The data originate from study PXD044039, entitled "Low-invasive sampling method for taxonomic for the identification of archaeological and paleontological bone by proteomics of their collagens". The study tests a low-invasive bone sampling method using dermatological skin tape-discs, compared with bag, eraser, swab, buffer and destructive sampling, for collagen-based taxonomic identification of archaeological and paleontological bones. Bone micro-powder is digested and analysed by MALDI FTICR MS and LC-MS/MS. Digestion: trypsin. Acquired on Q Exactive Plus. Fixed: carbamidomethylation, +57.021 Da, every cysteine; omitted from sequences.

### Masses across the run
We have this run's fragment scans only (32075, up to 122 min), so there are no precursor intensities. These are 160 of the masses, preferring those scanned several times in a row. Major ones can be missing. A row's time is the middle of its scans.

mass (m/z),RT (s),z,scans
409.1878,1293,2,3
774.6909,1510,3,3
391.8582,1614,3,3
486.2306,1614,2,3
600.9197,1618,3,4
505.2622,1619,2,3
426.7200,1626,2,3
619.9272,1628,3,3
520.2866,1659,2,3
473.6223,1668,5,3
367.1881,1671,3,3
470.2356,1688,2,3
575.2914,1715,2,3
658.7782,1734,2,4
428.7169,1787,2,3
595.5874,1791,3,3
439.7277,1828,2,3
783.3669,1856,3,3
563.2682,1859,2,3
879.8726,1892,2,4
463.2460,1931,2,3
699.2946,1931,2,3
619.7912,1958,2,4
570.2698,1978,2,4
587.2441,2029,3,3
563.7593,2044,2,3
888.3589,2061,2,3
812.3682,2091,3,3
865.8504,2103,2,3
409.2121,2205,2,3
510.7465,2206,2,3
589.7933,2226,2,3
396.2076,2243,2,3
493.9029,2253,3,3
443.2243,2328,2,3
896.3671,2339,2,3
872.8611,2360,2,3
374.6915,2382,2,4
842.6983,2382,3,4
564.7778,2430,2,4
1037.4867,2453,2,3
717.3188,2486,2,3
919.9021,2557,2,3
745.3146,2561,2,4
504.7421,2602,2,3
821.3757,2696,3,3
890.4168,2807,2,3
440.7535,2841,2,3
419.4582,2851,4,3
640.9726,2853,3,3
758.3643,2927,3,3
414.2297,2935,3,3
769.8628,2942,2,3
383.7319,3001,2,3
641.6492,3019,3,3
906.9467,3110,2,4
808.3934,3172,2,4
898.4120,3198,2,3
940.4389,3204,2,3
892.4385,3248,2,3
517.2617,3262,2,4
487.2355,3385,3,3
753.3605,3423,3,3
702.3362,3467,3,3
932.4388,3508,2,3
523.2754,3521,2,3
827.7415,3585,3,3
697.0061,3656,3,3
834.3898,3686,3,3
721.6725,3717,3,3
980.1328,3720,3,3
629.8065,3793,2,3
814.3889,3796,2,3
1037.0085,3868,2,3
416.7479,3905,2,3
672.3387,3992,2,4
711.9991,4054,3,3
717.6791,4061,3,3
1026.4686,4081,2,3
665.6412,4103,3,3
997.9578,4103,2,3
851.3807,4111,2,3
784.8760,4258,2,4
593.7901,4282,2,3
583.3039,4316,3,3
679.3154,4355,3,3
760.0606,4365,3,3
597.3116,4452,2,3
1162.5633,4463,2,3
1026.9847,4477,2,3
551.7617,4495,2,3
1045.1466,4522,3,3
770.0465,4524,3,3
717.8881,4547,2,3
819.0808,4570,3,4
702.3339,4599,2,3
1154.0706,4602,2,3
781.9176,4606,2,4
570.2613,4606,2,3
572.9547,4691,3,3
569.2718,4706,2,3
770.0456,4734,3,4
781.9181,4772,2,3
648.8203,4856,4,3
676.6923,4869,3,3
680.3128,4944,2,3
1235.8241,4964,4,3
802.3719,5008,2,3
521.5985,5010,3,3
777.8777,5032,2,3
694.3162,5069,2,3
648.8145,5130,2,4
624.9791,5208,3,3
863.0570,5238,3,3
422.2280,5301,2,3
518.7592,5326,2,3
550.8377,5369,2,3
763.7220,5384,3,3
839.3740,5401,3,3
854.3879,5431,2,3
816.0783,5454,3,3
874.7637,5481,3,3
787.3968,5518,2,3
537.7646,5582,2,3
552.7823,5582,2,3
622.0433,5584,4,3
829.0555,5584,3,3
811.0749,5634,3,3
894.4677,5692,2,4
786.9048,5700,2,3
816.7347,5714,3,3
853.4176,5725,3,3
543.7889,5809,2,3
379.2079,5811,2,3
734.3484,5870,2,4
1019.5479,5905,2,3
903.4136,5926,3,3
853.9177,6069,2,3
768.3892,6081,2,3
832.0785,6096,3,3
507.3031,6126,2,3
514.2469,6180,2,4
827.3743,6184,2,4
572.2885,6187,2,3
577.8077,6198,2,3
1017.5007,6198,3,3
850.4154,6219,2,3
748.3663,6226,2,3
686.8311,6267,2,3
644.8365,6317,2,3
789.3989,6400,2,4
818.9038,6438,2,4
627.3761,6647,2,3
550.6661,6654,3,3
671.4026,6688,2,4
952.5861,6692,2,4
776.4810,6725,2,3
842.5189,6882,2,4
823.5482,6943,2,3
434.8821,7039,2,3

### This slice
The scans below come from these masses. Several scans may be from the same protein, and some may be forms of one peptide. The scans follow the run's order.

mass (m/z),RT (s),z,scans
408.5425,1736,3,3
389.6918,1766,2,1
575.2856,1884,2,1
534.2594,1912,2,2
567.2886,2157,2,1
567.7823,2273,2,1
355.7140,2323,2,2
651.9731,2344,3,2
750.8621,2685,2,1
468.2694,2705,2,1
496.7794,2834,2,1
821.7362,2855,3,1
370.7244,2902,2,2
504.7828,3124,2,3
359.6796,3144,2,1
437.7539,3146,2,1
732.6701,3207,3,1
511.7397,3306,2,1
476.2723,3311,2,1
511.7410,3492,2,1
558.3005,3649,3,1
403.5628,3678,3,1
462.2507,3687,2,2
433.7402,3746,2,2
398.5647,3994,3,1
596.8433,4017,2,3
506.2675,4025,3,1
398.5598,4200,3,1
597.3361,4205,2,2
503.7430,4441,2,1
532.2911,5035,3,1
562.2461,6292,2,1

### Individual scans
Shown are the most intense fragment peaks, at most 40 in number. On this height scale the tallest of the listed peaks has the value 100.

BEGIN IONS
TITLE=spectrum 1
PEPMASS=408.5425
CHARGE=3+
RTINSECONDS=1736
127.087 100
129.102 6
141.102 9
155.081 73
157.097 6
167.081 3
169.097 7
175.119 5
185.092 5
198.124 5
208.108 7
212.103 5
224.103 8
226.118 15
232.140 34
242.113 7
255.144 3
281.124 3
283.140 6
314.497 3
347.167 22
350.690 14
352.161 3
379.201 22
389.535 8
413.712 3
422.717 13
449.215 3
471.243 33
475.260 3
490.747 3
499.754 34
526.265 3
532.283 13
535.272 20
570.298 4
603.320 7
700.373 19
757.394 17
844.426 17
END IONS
Assigned peaks:
* 175.119 = y1
* 232.140 = y2
* 347.167 = y3
* 475.260 = y4
* 532.283 = y5
* 603.320 = y6
* 700.373 = y7
* 350.690 = y7++
* 757.394 = y8
* 379.201 = y8++
* 844.426 = y9
* 422.717 = y9++
* 471.243 = y10++
* 499.754 = y11++
* 535.272 = y12++
* 389.535 = y13+++
* 155.081 = b2
* 226.118 = b3
* 283.140 = b4
* 413.712 = y9-H2O++
* 490.747 = y11-H2O++
* 526.265 = y12-H2O++
* 208.108 = b3-H2O
* 449.215 = b6-H2O
* 127.087 = a2
* 198.124 = a3
* 255.144 = a4
* 141.102 = int. PA-CO
* 157.097 = int. PS-CO
* 167.081 = int. PS-H2O
* 169.097 = int. PA
* 185.092 = int. PS
* 224.103 = int. GPS-H2O
* 242.113 = int. GPS
Sequence: GPAGPSGPAGKDGR
Estimated confidence: 99%
Source protein: Collagen alpha-2(I) chain (COL1A2, P02465, Bos taurus)

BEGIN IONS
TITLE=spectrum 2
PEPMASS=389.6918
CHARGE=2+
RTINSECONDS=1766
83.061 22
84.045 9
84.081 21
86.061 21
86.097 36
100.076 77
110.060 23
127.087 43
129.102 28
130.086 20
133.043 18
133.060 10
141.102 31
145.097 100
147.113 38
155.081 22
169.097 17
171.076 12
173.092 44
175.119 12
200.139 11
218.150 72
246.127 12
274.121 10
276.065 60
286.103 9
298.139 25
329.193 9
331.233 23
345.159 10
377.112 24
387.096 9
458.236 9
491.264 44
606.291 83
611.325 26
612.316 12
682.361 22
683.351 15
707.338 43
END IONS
Assigned peaks:
* 147.113 = y1
* 218.150 = y2
* 331.233 = y3
* 491.264 = y4
* 606.291 = y5
* 707.338 = y6
* 173.092 = b2
* 129.102 = y1-H2O
* 130.086 = y1-NH3
* 200.139 = y2-H2O
* 155.081 = b2-H2O
* 145.097 = a2
* 246.127 = int. CI-CO
* 274.121 = int. CI
* 276.065 = int. DC
* 345.159 = int. CIA
* 377.112 = int. TDC
* 84.081 = K-NH3 immonium
* 86.097 = L/I immonium
* 133.043 = C(cam) immonium
Sequence: ATDCIAK
Estimated confidence: 99%
Source protein: Alpha-2-HS-glycoprotein (AHSG, P12763, Bos taurus)

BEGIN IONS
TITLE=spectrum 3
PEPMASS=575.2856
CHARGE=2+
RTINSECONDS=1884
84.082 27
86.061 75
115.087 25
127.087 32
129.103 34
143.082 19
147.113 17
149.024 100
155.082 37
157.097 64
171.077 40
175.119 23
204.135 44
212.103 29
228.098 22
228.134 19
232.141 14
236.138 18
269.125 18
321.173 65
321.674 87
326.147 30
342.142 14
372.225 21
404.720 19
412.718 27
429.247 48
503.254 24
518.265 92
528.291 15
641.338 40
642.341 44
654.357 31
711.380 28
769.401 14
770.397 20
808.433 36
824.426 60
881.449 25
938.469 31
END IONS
Assigned peaks:
* 147.113 = y1
* 204.135 = y2
* 372.225 = y4
* 429.247 = y5
* 654.357 = y7
* 711.380 = y8
* 824.426 = y9
* 412.718 = y9++
* 881.449 = y10
* 938.469 = y11
* 518.265 = y12++
* 212.103 = b3
* 269.125 = b4
* 326.147 = b5
* 129.103 = y1-H2O
* 228.098 = int. GGP[Oxidation]
* 84.082 = K-NH3 immonium
Sequence: GGPGGP[Oxidation]GPQGPAGK
Estimated confidence: 75%
Source protein: Collagen alpha-1(III) chain (COL3A1, P04258, Bos taurus), if the peptide is right

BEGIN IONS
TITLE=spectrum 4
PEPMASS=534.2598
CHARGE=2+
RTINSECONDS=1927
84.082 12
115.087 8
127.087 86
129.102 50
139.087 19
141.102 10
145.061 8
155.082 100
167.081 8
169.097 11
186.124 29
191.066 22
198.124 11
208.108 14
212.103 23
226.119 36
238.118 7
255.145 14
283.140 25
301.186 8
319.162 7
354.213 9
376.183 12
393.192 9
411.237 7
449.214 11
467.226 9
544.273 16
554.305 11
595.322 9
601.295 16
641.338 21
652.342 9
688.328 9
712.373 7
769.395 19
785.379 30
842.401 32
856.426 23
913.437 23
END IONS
Compared with scan 1, this peptide measures about 156.10 Da lighter. Recurring here: that scan's b2, b3 and b4. Moved by the same mass: scan 1's y3 to 191.066 (y2 here), y4 to 319.162 (y3 here), y5 to 376.183 (y4 here), y7 to 544.273 (y6 here), y8 to 601.295 (y7 here).
Assigned peaks:
* 191.066 = y2
* 319.162 = y3
* 376.183 = y4
* 544.273 = y6
* 601.295 = y7
* 688.328 = y8
* 785.379 = y9
* 393.192 = y9++
* 842.401 = y10
* 913.437 = y11
* 155.082 = b2
* 226.119 = b3
* 283.140 = b4
* 467.226 = b6
* 208.108 = b3-H2O
* 449.214 = b6-H2O
* 127.087 = a2
* 198.124 = a3
* 255.145 = a4
* 141.102 = int. PA-CO
* 145.061 = int. SG
* 169.097 = int. PA
* 186.124 = int. GK
* 354.213 = int. PAGK
* 84.082 = K-NH3 immonium
Sequence: GPAGPSGPAGKDG
Estimated confidence: 99%
Source protein: Collagen alpha-2(I) chain (COL1A2, P02465, Bos taurus)

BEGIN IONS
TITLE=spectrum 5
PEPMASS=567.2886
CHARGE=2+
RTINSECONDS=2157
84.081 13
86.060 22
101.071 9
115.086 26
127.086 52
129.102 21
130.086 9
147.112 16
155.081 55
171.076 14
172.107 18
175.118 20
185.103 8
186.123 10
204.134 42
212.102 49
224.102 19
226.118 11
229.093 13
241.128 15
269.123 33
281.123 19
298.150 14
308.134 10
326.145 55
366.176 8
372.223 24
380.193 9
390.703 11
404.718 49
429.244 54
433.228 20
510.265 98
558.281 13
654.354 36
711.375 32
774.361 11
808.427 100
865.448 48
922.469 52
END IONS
Assigned peaks:
* 147.112 = y1
* 204.134 = y2
* 372.223 = y4
* 429.244 = y5
* 654.354 = y7
* 711.375 = y8
* 808.427 = y9
* 404.718 = y9++
* 865.448 = y10
* 433.228 = y10++
* 922.469 = y11
* 510.265 = y12++
* 212.102 = b3
* 269.123 = b4
* 326.145 = b5
* 129.102 = y1-H2O
* 130.086 = y1-NH3
* 186.123 = y2-H2O
* 308.134 = b5-H2O
* 241.128 = a4
* 298.150 = a5
* 558.281 = p-H2O++
* 127.086 = int. GP-CO
* 155.081 = int. GP
* 226.118 = int. PQ
* 366.176 = int. PGGPG
* 380.193 = int. PGPQ
* 84.081 = K-NH3 immonium
* 101.071 = Q immonium
Sequence: GGPGGPGPQGPAGK
Estimated confidence: 99%
Source protein: Collagen alpha-1(III) chain (COL3A1, P04258, Bos taurus)

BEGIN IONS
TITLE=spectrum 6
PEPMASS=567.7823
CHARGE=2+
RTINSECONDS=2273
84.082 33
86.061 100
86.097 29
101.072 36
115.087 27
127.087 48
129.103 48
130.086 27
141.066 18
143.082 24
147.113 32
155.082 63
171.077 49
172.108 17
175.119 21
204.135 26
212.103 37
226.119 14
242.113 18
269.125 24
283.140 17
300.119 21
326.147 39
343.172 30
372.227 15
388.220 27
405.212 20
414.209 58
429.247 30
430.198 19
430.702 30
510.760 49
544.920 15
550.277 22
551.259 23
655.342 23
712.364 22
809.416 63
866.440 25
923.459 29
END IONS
Against scan 5, the neutral mass is about 0.99 Da heavier. The peaks in common include that scan's b3, b4, b5, y1, y2, y4 and y5. Shifted by that mass, divided by the ion's charge: scan 5's y7 to 655.342, y8 to 712.364, y9 to 809.416, y9++ to 405.212, y10 to 866.440.
Assigned peaks:
* 147.113 = y1
* 204.135 = y2
* 372.227 = y4
* 429.247 = y5
* 655.342 = y7
* 712.364 = y8
* 809.416 = y9
* 405.212 = y9++
* 866.440 = y10
* 923.459 = y11
* 510.760 = y12++
* 212.103 = b3
* 269.125 = b4
* 326.147 = b5
* 129.103 = y1-H2O
* 130.086 = y1-NH3
* 226.119 = int. GPA
* 283.140 = int. GPAG
* 84.082 = K-NH3 immonium
Sequence: GGPGGPGPQ[Deamidated]GPAGK
Estimated confidence: 98%
Source protein: Collagen alpha-1(III) chain (COL3A1, P04258, Bos taurus)

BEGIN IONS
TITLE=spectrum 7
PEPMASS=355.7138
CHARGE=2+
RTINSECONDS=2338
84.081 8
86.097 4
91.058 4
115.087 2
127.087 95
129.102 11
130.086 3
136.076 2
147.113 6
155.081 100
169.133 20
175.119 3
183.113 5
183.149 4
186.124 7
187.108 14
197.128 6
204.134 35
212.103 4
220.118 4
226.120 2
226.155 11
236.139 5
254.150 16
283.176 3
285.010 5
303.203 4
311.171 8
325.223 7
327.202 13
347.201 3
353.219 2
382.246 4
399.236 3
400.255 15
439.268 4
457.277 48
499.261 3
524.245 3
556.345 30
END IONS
Assigned peaks:
* 147.113 = y1
* 204.134 = y2
* 303.203 = y3
* 400.255 = y4
* 457.277 = y5
* 556.345 = y6
* 327.202 = y7++
* 155.081 = b2
* 254.150 = b3
* 311.171 = b4
* 129.102 = y1-H2O
* 130.086 = y1-NH3
* 186.124 = y2-H2O
* 187.108 = y2-NH3
* 382.246 = y4-H2O
* 236.139 = b3-H2O
* 127.087 = a2
* 226.155 = a3
* 283.176 = a4
* 347.201 = p-NH3++
* 169.133 = int. PV-CO
* 197.128 = int. PV
* 353.219 = int. VGPV
* 84.081 = K-NH3 immonium
Sequence: GPVGPVGK
Estimated confidence: 99%
Source protein: Collagen alpha-2(I) chain (COL1A2, P02465, Bos taurus)

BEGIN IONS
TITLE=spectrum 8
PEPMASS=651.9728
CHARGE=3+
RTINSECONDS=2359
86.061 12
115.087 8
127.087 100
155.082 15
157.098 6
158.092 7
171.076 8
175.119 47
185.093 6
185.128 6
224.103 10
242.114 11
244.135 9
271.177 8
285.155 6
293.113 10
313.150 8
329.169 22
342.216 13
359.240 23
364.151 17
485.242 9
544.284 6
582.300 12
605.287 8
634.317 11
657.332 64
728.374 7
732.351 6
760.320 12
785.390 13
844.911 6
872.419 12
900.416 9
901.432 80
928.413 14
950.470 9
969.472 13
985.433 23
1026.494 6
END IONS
Assigned peaks:
* 175.119 = y1
* 244.135 = y5++
* 544.284 = y6
* 657.332 = y7
* 329.169 = y7++
* 728.374 = y8
* 785.390 = y9
* 872.419 = y10
* 969.472 = y11
* 485.242 = y11++
* 1026.494 = y12
* 760.320 = b8
* 928.413 = b10
* 985.433 = b11
* 158.092 = y1-NH3
* 732.351 = y17-H2O++
* 293.113 = b6-NH3++
* 900.416 = a10
* 127.087 = int. GP-CO
* 155.082 = int. GP
* 157.098 = int. PS-CO
* 171.076 = int. P[Oxidation]G
* 185.093 = int. PS
* 224.103 = int. GPS-H2O
* 242.114 = int. GPS
* 313.150 = int. AGPS
Sequence: SGDRGETGPAGPSGAP[Oxidation]GPAGSR
Estimated confidence: 40%
Source protein: Collagen alpha-1(III) chain (COL3A1, P04258, Bos taurus), if the peptide is right

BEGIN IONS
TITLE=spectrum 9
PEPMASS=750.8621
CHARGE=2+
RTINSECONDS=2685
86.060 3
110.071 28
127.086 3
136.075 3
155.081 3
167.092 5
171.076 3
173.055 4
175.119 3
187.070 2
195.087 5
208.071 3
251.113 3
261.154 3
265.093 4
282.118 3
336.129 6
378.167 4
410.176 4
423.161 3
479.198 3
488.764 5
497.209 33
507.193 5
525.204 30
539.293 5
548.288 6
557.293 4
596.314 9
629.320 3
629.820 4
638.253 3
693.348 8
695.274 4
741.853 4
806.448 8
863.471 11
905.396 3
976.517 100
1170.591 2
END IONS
Assigned peaks:
* 175.119 = y1
* 539.293 = y5
* 596.314 = y6
* 806.448 = y8
* 863.471 = y9
* 976.517 = y10
* 488.764 = y10++
* 557.293 = y11++
* 1170.591 = y12
* 629.320 = y13++
* 693.348 = y15++
* 173.055 = b2
* 525.204 = b6
* 638.253 = b7
* 695.274 = b8
* 507.193 = b6-H2O
* 497.209 = a6
* 741.853 = p-H2O++
* 127.086 = int. GP-CO
* 155.081 = int. GP
* 167.092 = int. GH-CO
* 171.076 = int. P[Oxidation]G
* 195.087 = int. GH
* 251.113 = int. HP[Oxidation]
* 282.118 = int. SGH
* 110.071 = H immonium
* 629.820 = y13++ 13C
Sequence: DGASGHP[Oxidation]GPIGPP[Oxidation]GPR
Estimated confidence: 65%
Source protein: Collagen alpha-1(III) chain (COL3A1, P04258, Bos taurus), if the peptide is right

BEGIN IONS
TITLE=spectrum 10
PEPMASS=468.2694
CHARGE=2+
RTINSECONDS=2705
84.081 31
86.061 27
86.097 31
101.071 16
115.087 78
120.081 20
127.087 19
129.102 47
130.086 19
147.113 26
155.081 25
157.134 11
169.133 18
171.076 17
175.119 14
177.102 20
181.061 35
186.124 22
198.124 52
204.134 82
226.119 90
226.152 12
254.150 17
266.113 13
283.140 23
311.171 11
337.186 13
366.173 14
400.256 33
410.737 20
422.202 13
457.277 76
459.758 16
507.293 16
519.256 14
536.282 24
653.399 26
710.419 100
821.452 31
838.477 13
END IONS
Relative to scan 7, this peptide measures about 225.11 Da heavier. Recurring here: scan 7's y1, y2, y4 and y5. Shifted by that mass: scan 7's b4 to 536.282 (b6 here).
Assigned peaks:
* 147.113 = y1
* 204.134 = y2
* 400.256 = y4
* 457.277 = y5
* 653.399 = y7
* 710.419 = y8
* 838.477 = y9
* 226.119 = b2
* 283.140 = b3
* 536.282 = b6
* 129.102 = y1-H2O
* 130.086 = y1-NH3
* 186.124 = y2-H2O
* 821.452 = y9-NH3
* 266.113 = b3-NH3
* 519.256 = b6-NH3
* 198.124 = a2
* 459.758 = p-NH3++
* 127.087 = int. GP-CO
* 155.081 = int. GP
* 254.150 = int. GPV
* 311.171 = int. GPVG
* 507.293 = int. PVGPVG
* 84.081 = K-NH3 immonium
* 101.071 = Q immonium
Sequence: PQGPVGPVGK
Estimated confidence: 99%
Source protein: Collagen alpha-2(I) chain (COL1A2, P02465, Bos taurus)

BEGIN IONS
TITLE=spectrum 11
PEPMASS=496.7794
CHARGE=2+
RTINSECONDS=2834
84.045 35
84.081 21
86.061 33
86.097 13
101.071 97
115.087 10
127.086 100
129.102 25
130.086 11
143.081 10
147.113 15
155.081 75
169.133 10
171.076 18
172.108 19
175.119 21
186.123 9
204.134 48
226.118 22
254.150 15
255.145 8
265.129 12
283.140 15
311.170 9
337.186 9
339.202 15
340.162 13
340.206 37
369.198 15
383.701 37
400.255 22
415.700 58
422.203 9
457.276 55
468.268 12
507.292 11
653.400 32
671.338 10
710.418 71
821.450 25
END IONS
Relative to scan 10, the neutral mass is about 57.02 Da heavier. Recurring here: scan 10's y1, y2, y4, y5, y7 and y8. Shifted by that mass: that scan's b2 to 283.140 (b3 here), b3 to 340.162 (b4 here).
Assigned peaks:
* 147.113 = y1
* 204.134 = y2
* 400.255 = y4
* 457.276 = y5
* 653.400 = y7
* 710.418 = y8
* 468.268 = y10++
* 155.081 = b2
* 283.140 = b3
* 340.162 = b4
* 129.102 = y1-H2O
* 130.086 = y1-NH3
* 186.123 = y2-H2O
* 821.450 = y9-NH3
* 265.129 = b3-H2O
* 127.086 = a2
* 255.145 = a3
* 226.118 = int. PQ
* 254.150 = int. GPV
* 311.170 = int. GPVG
* 507.292 = int. PVGPVG
* 84.045 = Q-NH3 immonium
* 84.081 = K-NH3 immonium
* 101.071 = Q immonium
Sequence: GPQGPVGPVGK
Estimated confidence: 99%
Source protein: Collagen alpha-2(I) chain (COL1A2, P02465, Bos taurus)

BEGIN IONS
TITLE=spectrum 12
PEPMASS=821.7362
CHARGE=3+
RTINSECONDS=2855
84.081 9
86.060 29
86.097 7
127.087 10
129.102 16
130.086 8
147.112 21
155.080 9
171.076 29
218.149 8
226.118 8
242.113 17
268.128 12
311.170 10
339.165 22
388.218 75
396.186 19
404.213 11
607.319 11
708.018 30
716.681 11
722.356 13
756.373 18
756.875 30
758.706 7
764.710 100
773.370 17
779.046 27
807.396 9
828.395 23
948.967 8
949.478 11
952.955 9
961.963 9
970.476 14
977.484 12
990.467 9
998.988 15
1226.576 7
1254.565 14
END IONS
Assigned peaks:
* 147.112 = y1
* 218.149 = y2
* 404.213 = y4
* 948.967 = y20++
* 226.118 = b3
* 129.102 = y1-H2O
* 130.086 = y1-NH3
* 84.081 = K-NH3 immonium
Sequence: GAPGEPGPQ[Deamidated]GKPGKDGAPGFPGTEGAK isolated at M+1
Estimated confidence: 60%
Source protein: LOW QUALITY PROTEIN: collagen alpha-3(IV) chain (COL4A3, A0A384C1S4, Ursus maritimus), if the peptide is right

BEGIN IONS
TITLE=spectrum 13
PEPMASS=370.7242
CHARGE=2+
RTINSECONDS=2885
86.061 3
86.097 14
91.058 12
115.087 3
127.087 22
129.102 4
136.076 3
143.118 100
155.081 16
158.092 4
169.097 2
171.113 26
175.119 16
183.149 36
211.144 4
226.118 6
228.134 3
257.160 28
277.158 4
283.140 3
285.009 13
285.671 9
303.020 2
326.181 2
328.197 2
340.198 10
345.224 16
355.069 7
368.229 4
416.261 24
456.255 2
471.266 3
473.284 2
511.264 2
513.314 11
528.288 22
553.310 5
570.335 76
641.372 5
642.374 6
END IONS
Assigned peaks:
* 175.119 = y1
* 345.224 = y3
* 416.261 = y4
* 513.314 = y5
* 257.160 = y5++
* 570.335 = y6
* 285.671 = y6++
* 171.113 = b2
* 228.134 = b3
* 158.092 = y1-NH3
* 328.197 = y3-NH3
* 553.310 = y6-NH3
* 277.158 = y6-NH3++
* 143.118 = a2
* 127.087 = int. GP-CO
* 155.081 = int. GP
* 169.097 = int. PA
* 226.118 = int. GPA
* 283.140 = int. GPAG
* 86.097 = L/I immonium
Sequence: AVGPAGIR
Estimated confidence: 98%
Source protein: Collagen alpha-2(I) chain (COL1A2, P02465, Bos taurus)

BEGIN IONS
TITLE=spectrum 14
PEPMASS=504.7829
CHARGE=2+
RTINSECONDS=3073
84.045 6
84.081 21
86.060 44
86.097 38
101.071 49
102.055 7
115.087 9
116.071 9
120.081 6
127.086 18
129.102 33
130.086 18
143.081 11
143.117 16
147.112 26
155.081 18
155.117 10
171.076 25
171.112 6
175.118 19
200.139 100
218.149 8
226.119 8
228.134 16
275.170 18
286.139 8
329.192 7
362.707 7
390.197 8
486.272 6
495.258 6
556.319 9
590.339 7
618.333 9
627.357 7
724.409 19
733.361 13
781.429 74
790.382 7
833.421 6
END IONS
Assigned peaks:
* 175.118 = y1
* 329.192 = y3
* 556.319 = y6
* 627.357 = y7
* 724.409 = y8
* 362.707 = y8++
* 781.429 = y9
* 228.134 = b3
* 101.071 = a2
* 200.139 = a3
* 127.086 = int. GP-CO
* 143.117 = int. AV-CO
* 155.081 = int. GP
* 171.112 = int. AV
* 226.119 = int. GPA
Sequence: GAVGPAGAVGPR
Estimated confidence: 99%
Source protein: Collagen alpha-2(I) chain (COL1A2, P02465, Bos taurus)

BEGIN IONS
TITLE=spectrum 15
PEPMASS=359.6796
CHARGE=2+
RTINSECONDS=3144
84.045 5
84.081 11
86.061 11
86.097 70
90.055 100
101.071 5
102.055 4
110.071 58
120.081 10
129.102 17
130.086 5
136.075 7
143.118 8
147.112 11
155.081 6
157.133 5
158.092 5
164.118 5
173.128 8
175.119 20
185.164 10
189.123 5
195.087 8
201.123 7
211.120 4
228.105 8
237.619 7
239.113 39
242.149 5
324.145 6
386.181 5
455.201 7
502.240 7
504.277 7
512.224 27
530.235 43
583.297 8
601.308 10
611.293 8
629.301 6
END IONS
Assigned peaks:
* 90.055 = y1
* 189.123 = y2
* 239.113 = b2
* 386.181 = b3
* 530.235 = b5
* 629.301 = b6
* 455.201 = b4-H2O
* 228.105 = b4-H2O++
* 512.224 = b5-H2O
* 611.293 = b6-H2O
* 211.120 = a2
* 502.240 = a5
* 601.308 = a6
* 110.071 = H immonium
* 120.081 = F immonium
Sequence: HTFSGVA
Estimated confidence: 85%
Source protein: Alpha-2-HS-glycoprotein (AHSG, P12763, Bos taurus)

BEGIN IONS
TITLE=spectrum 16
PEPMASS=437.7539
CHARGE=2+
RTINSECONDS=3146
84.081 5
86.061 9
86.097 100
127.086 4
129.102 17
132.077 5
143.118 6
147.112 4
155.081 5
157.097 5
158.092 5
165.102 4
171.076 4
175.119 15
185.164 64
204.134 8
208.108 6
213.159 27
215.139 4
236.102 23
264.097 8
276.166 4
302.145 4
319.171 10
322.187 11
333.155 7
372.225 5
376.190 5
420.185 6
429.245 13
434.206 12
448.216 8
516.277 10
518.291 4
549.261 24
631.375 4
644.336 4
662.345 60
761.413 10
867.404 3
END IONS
Assigned peaks:
* 175.119 = y1
* 319.171 = y3
* 448.216 = y4
* 549.261 = y5
* 662.345 = y6
* 761.413 = y7
* 213.159 = b2
* 158.092 = y1-NH3
* 302.145 = y3-NH3
* 644.336 = y6-H2O
* 185.164 = a2
* 215.139 = int. LT
* 86.097 = L/I immonium
Sequence: IVLTESGR
Estimated confidence: 99%
Source protein: Multifunctional fusion protein (PKM, A0A8D0Y5R0, Sus scrofa)

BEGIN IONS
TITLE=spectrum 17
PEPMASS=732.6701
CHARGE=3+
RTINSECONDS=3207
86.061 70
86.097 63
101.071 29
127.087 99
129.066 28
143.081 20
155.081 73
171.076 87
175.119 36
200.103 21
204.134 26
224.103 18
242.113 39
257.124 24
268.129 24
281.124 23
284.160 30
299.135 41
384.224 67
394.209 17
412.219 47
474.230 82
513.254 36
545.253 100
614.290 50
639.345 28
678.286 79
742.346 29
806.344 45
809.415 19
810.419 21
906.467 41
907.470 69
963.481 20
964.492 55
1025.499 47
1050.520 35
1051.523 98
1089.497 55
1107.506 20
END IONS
Assigned peaks:
* 175.119 = y1
* 474.230 = y4
* 678.286 = y6
* 806.344 = y7
* 1089.497 = y10
* 545.253 = y10++
* 129.066 = b2
* 200.103 = b3
* 257.124 = b4
* 1107.506 = b14
* 614.290 = y6-CH4SO
* 742.346 = y7-CH4SO
* 1025.499 = y10-CH4SO
* 513.254 = y10-CH4SO++
* 101.071 = a2
* 268.129 = int. GPP[Oxidation]
* 284.160 = int. P[Oxidation]GL
* 412.219 = int. P[Oxidation]GLQ
* 86.097 = L/I immonium
Sequence: GAAGPP[Oxidation]GPP[Oxidation]GSAGTP[Oxidation]GLQGM[Oxidation]P[Oxidation]GER
Estimated confidence: 30%
Source protein: Collagen alpha-1(III) chain (COL3A1, P04258, Bos taurus), if the peptide is right

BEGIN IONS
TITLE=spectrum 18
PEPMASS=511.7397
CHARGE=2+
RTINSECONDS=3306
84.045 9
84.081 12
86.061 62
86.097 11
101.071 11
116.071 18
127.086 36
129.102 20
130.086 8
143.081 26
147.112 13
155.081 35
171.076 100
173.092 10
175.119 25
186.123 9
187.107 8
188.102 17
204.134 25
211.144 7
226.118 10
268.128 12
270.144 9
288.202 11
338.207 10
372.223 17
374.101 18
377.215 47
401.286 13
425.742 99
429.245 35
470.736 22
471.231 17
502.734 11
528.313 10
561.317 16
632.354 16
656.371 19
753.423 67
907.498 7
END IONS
Assigned peaks:
* 175.119 = y1
* 288.202 = y2
* 401.286 = y3
* 561.317 = y4
* 632.354 = y5
* 374.101 = b3-NH3
* 101.071 = a1
* 502.734 = p-H2O++
* 84.045 = Q-NH3 immonium
* 86.097 = L/I immonium
Sequence: QDM[Oxidation]ACLLR
Estimated confidence: 45%
Could also be: QDM[Oxidation]ACLIR [45%]

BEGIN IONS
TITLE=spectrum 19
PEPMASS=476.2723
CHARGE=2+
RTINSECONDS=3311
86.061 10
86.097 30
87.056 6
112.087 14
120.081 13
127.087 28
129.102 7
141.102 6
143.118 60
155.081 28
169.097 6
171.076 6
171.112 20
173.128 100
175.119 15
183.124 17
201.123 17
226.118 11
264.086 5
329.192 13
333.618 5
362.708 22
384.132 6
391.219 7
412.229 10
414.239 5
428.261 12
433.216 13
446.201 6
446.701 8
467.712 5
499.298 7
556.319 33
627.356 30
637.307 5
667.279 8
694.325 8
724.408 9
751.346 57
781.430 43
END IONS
Compared with scan 14, the neutral mass is about 57.02 Da lighter. The peaks in common include scan 14's y1, y3, y6, y7, y8, y8++ and y9. Moved by the same mass: that scan's b3 to 171.112 (b2 here).
Assigned peaks:
* 175.119 = y1
* 329.192 = y3
* 428.261 = y4
* 499.298 = y5
* 556.319 = y6
* 627.356 = y7
* 724.408 = y8
* 362.708 = y8++
* 781.430 = y9
* 391.219 = y9++
* 171.112 = b2
* 143.118 = a2
* 226.118 = int. GPA
* 112.087 = R-NH3 immonium
Sequence: AVGPAGAVGPR
Estimated confidence: 99%
Source protein: Collagen alpha-2(I) chain (COL1A2, P02465, Bos taurus)

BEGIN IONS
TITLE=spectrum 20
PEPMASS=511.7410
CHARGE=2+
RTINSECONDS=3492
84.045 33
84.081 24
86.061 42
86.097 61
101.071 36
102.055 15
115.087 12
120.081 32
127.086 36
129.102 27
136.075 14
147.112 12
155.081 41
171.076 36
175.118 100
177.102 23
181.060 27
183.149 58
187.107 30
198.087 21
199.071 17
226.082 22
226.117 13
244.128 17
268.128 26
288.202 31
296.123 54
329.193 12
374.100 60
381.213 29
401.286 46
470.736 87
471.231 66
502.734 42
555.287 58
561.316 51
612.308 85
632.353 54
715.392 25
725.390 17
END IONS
Assigned peaks:
* 175.118 = y1
* 288.202 = y2
* 401.286 = y3
* 561.316 = y4
* 632.353 = y5
* 715.392 = y6-CH4SO
* 226.082 = b2-H2O
* 374.100 = b3-NH3
* 101.071 = a1
* 502.734 = p-H2O++
* 84.045 = Q-NH3 immonium
* 86.097 = L/I immonium
Sequence: QDM[Oxidation]ACLLR
Estimated confidence: 50%
Could also be: QDM[Oxidation]ACLIR [50%]

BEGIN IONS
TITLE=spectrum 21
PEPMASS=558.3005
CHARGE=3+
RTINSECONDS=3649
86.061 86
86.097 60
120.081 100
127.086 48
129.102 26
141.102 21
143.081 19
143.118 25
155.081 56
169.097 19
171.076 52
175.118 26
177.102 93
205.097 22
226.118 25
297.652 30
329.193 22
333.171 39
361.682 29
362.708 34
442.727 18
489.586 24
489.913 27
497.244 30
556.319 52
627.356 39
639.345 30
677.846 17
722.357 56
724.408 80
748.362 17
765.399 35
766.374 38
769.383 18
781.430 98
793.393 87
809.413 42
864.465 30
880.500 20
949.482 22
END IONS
Against scan 14, this peptide measures about 664.33 Da heavier. Recurring here: that scan's y1, y3, y6, y7, y8, y8++ and y9.
Assigned peaks:
* 175.118 = y1
* 329.193 = y3
* 556.319 = y6
* 627.356 = y7
* 724.408 = y8
* 362.708 = y8++
* 781.430 = y9
* 880.500 = y10
* 497.244 = b5
* 297.652 = b6++
* 333.171 = b7++
* 722.357 = b8
* 361.682 = b8++
* 793.393 = b9
* 949.482 = b11
* 765.399 = a9
* 127.086 = int. PG-CO
* 141.102 = int. PA-CO
* 155.081 = int. PG
* 169.097 = int. PA
* 226.118 = int. GPA
Sequence: RGEPGPAGAVGPAGAVGPR
Estimated confidence: 99%
Source protein: Collagen alpha-2(I) chain (COL1A2, P02465, Bos taurus)

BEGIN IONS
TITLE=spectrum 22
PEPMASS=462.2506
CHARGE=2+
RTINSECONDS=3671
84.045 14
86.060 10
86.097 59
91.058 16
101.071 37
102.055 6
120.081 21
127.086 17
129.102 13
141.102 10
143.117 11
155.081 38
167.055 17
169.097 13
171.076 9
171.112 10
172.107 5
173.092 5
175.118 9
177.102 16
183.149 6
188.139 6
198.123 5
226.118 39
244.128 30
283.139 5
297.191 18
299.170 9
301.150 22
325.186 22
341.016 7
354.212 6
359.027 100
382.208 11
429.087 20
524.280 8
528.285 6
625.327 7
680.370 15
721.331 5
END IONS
Assigned peaks:
* 244.128 = y3
* 301.150 = y4
* 625.327 = y8
* 171.112 = b2
* 299.170 = b3
* 524.280 = b6
* 680.370 = b8
* 226.118 = y3-H2O
* 283.139 = y4-H2O
* 143.117 = a2
* 325.186 = int. PGAV
* 382.208 = int. PGAVG
* 84.045 = Q-NH3 immonium
* 86.097 = L/I immonium
* 101.071 = Q immonium
Sequence: IGQPGAVGPAG
Estimated confidence: 99%
Source protein: Collagen alpha-2(I) chain (COL1A2, P02465, Bos taurus)

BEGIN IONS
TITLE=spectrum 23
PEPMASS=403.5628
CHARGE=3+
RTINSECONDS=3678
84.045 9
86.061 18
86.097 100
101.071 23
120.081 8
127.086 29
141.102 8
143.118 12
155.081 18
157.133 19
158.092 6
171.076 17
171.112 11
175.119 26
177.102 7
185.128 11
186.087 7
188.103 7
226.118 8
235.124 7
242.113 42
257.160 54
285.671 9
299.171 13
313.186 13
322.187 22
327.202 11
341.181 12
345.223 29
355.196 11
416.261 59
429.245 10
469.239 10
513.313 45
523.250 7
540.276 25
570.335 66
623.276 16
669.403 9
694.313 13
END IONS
Against scan 13, the neutral mass is about 468.23 Da heavier. Shared peaks include scan 13's y1, y3, y4, y5, y5++, y6 and y6++.
Assigned peaks:
* 175.119 = y1
* 345.223 = y3
* 416.261 = y4
* 513.313 = y5
* 257.160 = y5++
* 570.335 = y6
* 285.671 = y6++
* 669.403 = y7
* 171.112 = b2
* 299.171 = b3
* 469.239 = b5
* 540.276 = b6
* 158.092 = y1-NH3
* 523.250 = b6-NH3
* 143.118 = a2
* 127.086 = int. GP-CO
* 155.081 = int. GP
* 171.076 = int. P[Oxidation]G
* 186.087 = int. GQ
* 226.118 = int. GPA
* 242.113 = int. QP[Oxidation]
* 341.181 = int. P[Oxidation]GAV
* 84.045 = Q-NH3 immonium
* 86.097 = L/I immonium
* 101.071 = Q immonium
Sequence: IGQP[Oxidation]GAVGPAGIR
Estimated confidence: 75%
Source protein: Collagen alpha-2(I) chain (COL1A2, P02465, Bos taurus), if the peptide is right

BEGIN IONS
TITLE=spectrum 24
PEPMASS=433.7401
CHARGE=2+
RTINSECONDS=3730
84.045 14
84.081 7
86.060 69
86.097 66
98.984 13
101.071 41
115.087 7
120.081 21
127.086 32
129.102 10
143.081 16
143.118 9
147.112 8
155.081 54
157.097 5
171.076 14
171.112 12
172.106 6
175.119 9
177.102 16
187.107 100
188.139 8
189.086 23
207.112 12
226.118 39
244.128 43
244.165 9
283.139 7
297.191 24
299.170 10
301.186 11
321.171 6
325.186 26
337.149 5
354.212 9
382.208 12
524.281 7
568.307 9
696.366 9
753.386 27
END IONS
Relative to scan 22, the neutral mass is about 57.02 Da lighter. Shared peaks include that scan's b2, b3 and b6. Moved by the same mass: scan 22's y3 to 187.107 (y2 here), y4 to 244.128 (y3 here), y8 to 568.307 (y7 here).
Assigned peaks:
* 187.107 = y2
* 244.128 = y3
* 568.307 = y7
* 696.366 = y8
* 753.386 = y9
* 171.112 = b2
* 299.170 = b3
* 524.281 = b6
* 226.118 = y3-H2O
* 325.186 = y4-H2O
* 143.118 = a2
* 283.139 = int. GQP
* 382.208 = int. PGAVG
* 84.045 = Q-NH3 immonium
* 86.097 = L/I immonium
* 101.071 = Q immonium
Sequence: IGQPGAVGPA
Estimated confidence: 99%
Source protein: Collagen alpha-2(I) chain (COL1A2, P02465, Bos taurus)

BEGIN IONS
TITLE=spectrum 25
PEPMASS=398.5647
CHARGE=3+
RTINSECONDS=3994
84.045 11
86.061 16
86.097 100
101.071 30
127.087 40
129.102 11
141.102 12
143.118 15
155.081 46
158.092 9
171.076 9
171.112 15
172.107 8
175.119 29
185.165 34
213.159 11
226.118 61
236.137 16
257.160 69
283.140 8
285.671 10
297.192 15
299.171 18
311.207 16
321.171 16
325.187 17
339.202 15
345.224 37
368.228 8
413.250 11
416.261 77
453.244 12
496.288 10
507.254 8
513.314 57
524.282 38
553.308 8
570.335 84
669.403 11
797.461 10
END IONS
Assigned peaks:
* 175.119 = y1
* 345.224 = y3
* 416.261 = y4
* 513.314 = y5
* 257.160 = y5++
* 570.335 = y6
* 285.671 = y6++
* 669.403 = y7
* 797.461 = y9
* 171.112 = b2
* 299.171 = b3
* 453.244 = b5
* 524.282 = b6
* 158.092 = y1-NH3
* 496.288 = y5-NH3
* 553.308 = y6-NH3
* 507.254 = b6-NH3
* 143.118 = a2
* 127.087 = int. PG-CO
* 155.081 = int. PG
* 226.118 = int. QP
* 283.140 = int. GQP
* 325.187 = int. PGAV
* 339.202 = int. PAGI
* 84.045 = Q-NH3 immonium
* 86.097 = L/I immonium
* 101.071 = Q immonium
Sequence: IGQPGAVGPAGIR isolated at M+1
Estimated confidence: 99%
Source protein: Collagen alpha-2(I) chain (COL1A2, P02465, Bos taurus)

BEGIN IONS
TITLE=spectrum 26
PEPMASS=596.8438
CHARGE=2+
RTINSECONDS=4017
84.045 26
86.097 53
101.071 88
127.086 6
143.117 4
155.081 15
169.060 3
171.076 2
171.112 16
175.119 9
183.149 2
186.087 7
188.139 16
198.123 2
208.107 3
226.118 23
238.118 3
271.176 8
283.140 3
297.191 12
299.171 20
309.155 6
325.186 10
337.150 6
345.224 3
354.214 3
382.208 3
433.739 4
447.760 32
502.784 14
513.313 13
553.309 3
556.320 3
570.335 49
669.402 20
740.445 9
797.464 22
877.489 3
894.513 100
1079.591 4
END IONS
Relative to scan 22, the neutral mass is about 269.19 Da heavier. The peaks in common include that scan's b2 and b3. Shifted by that mass: that scan's y3 to 513.313 (y5 here), y4 to 570.335 (y6 here), y8 to 894.513 (y10 here).
Assigned peaks:
* 175.119 = y1
* 345.224 = y3
* 513.313 = y5
* 570.335 = y6
* 669.402 = y7
* 740.445 = y8
* 797.464 = y9
* 894.513 = y10
* 447.760 = y10++
* 1079.591 = y12
* 171.112 = b2
* 299.171 = b3
* 553.309 = y6-NH3
* 877.489 = y10-NH3
* 143.117 = a2
* 271.176 = a3
* 127.086 = int. PG-CO
* 155.081 = int. PG
* 186.087 = int. GQ
* 198.123 = int. QP-CO
* 226.118 = int. QP
* 283.140 = int. GQP
* 325.186 = int. PGAV
* 382.208 = int. PGAVG
* 84.045 = Q-NH3 immonium
* 86.097 = L/I immonium
* 101.071 = Q immonium
Sequence: IGQPGAVGPAGIR
Estimated confidence: 99%
Source protein: Collagen alpha-2(I) chain (COL1A2, P02465, Bos taurus)

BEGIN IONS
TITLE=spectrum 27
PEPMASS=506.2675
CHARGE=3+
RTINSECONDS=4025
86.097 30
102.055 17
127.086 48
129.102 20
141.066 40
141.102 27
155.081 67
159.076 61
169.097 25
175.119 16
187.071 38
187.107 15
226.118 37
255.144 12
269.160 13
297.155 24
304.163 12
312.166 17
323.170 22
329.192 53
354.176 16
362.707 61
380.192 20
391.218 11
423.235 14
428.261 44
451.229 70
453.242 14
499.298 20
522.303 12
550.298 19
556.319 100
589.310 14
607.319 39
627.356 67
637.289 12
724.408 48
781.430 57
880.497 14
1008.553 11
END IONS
Compared with scan 21, the neutral mass is about 156.10 Da lighter. Shared peaks include scan 21's y1, y3, y6, y7, y8, y8++, y9 and y10. Moved by the same mass: scan 21's b9 to 637.289 (b8 here).
Assigned peaks:
* 175.119 = y1
* 329.192 = y3
* 428.261 = y4
* 499.298 = y5
* 556.319 = y6
* 627.356 = y7
* 724.408 = y8
* 362.707 = y8++
* 781.430 = y9
* 391.218 = y9++
* 880.497 = y10
* 1008.553 = y12
* 187.071 = b2
* 637.289 = b8
* 255.144 = y2-NH3
* 312.166 = y3-NH3
* 159.076 = a2
* 127.086 = int. PG-CO
* 141.102 = int. PA-CO
* 155.081 = int. PG
* 169.097 = int. PA
* 226.118 = int. GPA
* 297.155 = int. PAGA
* 323.170 = int. PGPA
* 380.192 = int. PGPAG
* 451.229 = int. PGPAGA
* 453.242 = int. PAGAVG
* 102.055 = E immonium
Sequence: GEPGPAGAVGPAGAVGPR
Estimated confidence: 99%
Source protein: Collagen alpha-2(I) chain (COL1A2, P02465, Bos taurus)

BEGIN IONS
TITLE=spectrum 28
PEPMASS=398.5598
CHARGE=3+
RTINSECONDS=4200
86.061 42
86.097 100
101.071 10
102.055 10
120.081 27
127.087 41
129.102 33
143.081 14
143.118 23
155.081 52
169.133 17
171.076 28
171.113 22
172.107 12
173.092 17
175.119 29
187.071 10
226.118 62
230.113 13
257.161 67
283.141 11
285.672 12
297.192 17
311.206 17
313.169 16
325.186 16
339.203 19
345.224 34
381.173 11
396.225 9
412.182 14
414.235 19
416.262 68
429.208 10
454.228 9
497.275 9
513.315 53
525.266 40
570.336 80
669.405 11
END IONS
Compared with scan 26, the neutral mass is about 0.98 Da heavier. Recurring here: scan 26's b2, y1, y3, y5, y6 and y7.
Assigned peaks:
* 175.119 = y1
* 345.224 = y3
* 416.262 = y4
* 513.315 = y5
* 257.161 = y5++
* 570.336 = y6
* 285.672 = y6++
* 669.405 = y7
* 171.113 = b2
* 454.228 = b5
* 525.266 = b6
* 143.118 = a2
* 497.275 = a6
* 127.087 = int. PG-CO
* 155.081 = int. PG
* 187.071 = int. GQ[Deamidated]
* 226.118 = int. PGA
* 283.141 = int. GPAG
* 325.186 = int. PGAV
* 339.203 = int. PAGI
* 86.097 = L/I immonium
Sequence: IGQ[Deamidated]PGAVGPAGIR
Estimated confidence: 95%
Source protein: Collagen alpha-2(I) chain (COL1A2, P02465, Bos taurus)

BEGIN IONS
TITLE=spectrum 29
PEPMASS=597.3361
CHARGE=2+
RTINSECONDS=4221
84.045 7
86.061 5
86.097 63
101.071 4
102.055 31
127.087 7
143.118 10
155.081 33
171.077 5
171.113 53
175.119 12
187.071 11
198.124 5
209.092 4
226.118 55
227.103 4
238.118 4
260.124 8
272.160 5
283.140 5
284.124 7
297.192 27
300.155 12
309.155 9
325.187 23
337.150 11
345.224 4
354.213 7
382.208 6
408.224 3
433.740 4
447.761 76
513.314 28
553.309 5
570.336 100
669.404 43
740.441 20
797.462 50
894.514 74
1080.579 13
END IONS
Same neutral mass as scan 28, at another charge and at about the same time. Shared peaks include that scan's b2, y1, y3, y5, y6 and y7.
Assigned peaks:
* 175.119 = y1
* 345.224 = y3
* 513.314 = y5
* 570.336 = y6
* 669.404 = y7
* 740.441 = y8
* 797.462 = y9
* 894.514 = y10
* 447.761 = y10++
* 1080.579 = y12
* 171.113 = b2
* 300.155 = b3
* 553.309 = y6-NH3
* 143.118 = a2
* 272.160 = a3
* 127.087 = int. PG-CO
* 155.081 = int. PG
* 187.071 = int. GQ[Deamidated]
* 226.118 = int. PGA
* 227.103 = int. Q[Deamidated]P
* 283.140 = int. GPAG
* 284.124 = int. GQ[Deamidated]P
* 325.187 = int. PGAV
* 382.208 = int. PGAVG
* 86.097 = L/I immonium
Sequence: IGQ[Deamidated]PGAVGPAGIR
Estimated confidence: 99%
Source protein: Collagen alpha-2(I) chain (COL1A2, P02465, Bos taurus)

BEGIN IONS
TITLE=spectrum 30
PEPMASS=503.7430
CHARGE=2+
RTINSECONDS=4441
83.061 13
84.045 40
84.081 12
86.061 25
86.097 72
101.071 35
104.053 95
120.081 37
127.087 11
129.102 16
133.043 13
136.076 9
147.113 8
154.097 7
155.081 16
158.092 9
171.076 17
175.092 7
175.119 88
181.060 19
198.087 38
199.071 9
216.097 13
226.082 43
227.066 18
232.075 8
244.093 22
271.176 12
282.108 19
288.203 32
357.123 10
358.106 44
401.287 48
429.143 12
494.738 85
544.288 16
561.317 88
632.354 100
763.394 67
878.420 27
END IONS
Assigned peaks:
* 175.119 = y1
* 288.203 = y2
* 401.287 = y3
* 561.317 = y4
* 632.354 = y5
* 763.394 = y6
* 878.420 = y7
* 244.093 = b2
* 158.092 = y1-NH3
* 271.176 = y2-NH3
* 544.288 = y4-NH3
* 226.082 = b2-H2O
* 227.066 = b2-NH3
* 357.123 = b3-H2O
* 358.106 = b3-NH3
* 429.143 = b4-NH3
* 101.071 = a1
* 216.097 = a2
* 494.738 = p-H2O++
* 232.075 = int. AC
* 84.045 = Q-NH3 immonium
* 86.097 = L/I immonium
* 104.053 = M immonium
* 133.043 = C(cam) immonium
Sequence: QDMACLLR
Estimated confidence: 50%
Could also be: QDMACLIR [50%]

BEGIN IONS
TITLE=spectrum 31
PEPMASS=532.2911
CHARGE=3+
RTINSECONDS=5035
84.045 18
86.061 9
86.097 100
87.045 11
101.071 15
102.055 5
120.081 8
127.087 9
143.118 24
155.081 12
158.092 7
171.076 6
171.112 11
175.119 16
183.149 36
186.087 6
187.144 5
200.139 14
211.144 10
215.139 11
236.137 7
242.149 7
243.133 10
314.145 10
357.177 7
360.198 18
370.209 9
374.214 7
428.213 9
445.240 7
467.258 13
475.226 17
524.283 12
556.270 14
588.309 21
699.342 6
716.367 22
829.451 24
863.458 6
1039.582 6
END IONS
Assigned peaks:
* 175.119 = y1
* 360.198 = y3
* 475.226 = y4
* 588.309 = y5
* 716.367 = y6
* 829.451 = y7
* 1039.582 = y9
* 243.133 = b2
* 357.177 = b3
* 428.213 = b4
* 556.270 = b5
* 158.092 = y1-NH3
* 699.342 = y6-NH3
* 215.139 = a2
* 183.149 = int. PI-CO
* 186.087 = int. NA
* 211.144 = int. PI
* 242.149 = int. LQ
* 314.145 = int. NAQ
* 84.045 = E-H2O immonium
* 86.097 = L/I immonium
* 101.071 = Q immonium
* 102.055 = E immonium
Sequence: IENAQPILQIDNAR
Estimated confidence: 99%
Source protein: Keratin, type I cytoskeletal 16 (KRT16, P08779, Homo sapiens) (or a close relative), a common contaminant

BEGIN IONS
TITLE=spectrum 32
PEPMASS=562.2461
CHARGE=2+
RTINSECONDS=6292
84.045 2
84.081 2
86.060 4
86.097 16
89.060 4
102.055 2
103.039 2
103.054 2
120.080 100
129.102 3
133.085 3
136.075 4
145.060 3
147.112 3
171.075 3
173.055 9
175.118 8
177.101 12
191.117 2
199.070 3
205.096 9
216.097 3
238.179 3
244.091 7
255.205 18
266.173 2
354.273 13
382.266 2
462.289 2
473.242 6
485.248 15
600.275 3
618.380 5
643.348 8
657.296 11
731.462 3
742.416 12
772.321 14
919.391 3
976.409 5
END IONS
Assigned peaks:
* 175.118 = y1
* 485.248 = y3
* 600.275 = y4
* 657.296 = y5
* 772.321 = y6
* 919.391 = y7
* 976.409 = y8
* 205.096 = b2
* 177.101 = a2
* 145.060 = int. DG-CO
* 173.055 = int. DG
* 120.080 = F immonium
* 136.075 = Y immonium
Sequence: FGFDGDFYR
Estimated confidence: 99%
Source protein: Collagen alpha-2(I) chain (COL1A2, P02465, Bos taurus)

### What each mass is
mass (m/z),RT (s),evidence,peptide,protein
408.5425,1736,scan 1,GPAGPSGPAGKDGR,COL1A2
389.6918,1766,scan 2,ATDCIAK,AHSG
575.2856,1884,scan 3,GGPGGP[Oxidation]GPQGPAGK (uncertain),"COL3A1, if the peptide is right"
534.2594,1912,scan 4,GPAGPSGPAGKDG,COL1A2
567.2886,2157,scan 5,GGPGGPGPQGPAGK,COL3A1
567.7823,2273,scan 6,GGPGGPGPQ[Deamidated]GPAGK,COL3A1
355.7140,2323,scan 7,GPVGPVGK,COL1A2
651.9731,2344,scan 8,SGDRGETGPAGPSGAP[Oxidation]GPAGSR (only a guess),"COL3A1, if the peptide is right"
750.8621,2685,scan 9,DGASGHP[Oxidation]GPIGPP[Oxidation]GPR (uncertain),"COL3A1, if the peptide is right"
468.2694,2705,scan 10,PQGPVGPVGK,COL1A2
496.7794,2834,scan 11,GPQGPVGPVGK,COL1A2
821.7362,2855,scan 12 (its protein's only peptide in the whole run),GAPGEPGPQ[Deamidated]GKPGKDGAPGFPGTEGAK isolated at M+1 (uncertain),"COL4A3, if the peptide is right (rests on one peptide)"
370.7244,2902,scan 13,AVGPAGIR,COL1A2
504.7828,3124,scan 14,GAVGPAGAVGPR,COL1A2
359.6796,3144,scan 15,HTFSGVA,AHSG
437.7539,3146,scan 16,IVLTESGR,PKM
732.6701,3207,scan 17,GAAGPP[Oxidation]GPP[Oxidation]GSAGTP[Oxidation]GLQGM[Oxidation]P[Oxidation]GER (only a guess),"COL3A1, if the peptide is right"
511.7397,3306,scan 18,QDM[Oxidation]ACLLR (I or L uncertain),-
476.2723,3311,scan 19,AVGPAGAVGPR,COL1A2
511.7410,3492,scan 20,QDM[Oxidation]ACLLR (I or L uncertain),-
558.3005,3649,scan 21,RGEPGPAGAVGPAGAVGPR,COL1A2
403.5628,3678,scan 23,IGQP[Oxidation]GAVGPAGIR (uncertain),"COL1A2, if the peptide is right"
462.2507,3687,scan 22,IGQPGAVGPAG,COL1A2
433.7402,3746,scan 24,IGQPGAVGPA,COL1A2
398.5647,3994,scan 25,IGQPGAVGPAGIR isolated at M+1,COL1A2
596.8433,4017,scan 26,IGQPGAVGPAGIR,COL1A2
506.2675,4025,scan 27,GEPGPAGAVGPAGAVGPR,COL1A2
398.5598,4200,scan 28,IGQ[Deamidated]PGAVGPAGIR,COL1A2
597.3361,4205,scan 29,IGQ[Deamidated]PGAVGPAGIR,COL1A2
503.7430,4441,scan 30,QDMACLLR (I or L uncertain),-
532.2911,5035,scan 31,IENAQPILQIDNAR,"KRT16 of Homo sapiens (or a close relative), a contaminant"
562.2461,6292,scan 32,FGFDGDFYR,COL1A2

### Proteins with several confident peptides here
- Scans 1, 4, 7, 10, 11, 13, 14, 19, 21, 22, 24, 25, 26, 27, 28, 29 and 32: 14 peptides of Collagen alpha-2(I) chain (COL1A2, P02465, Bos taurus). These scans cover residues 962-972, 976-994, 1052-1078 and 1108-1116 of its 1364 residues. Scan 23 may belong here too.
- Scans 2 and 15: 2 peptides of Alpha-2-HS-glycoprotein (AHSG, P12763, Bos taurus). These scans cover residues 205-211 and 313-319 of its 359 residues.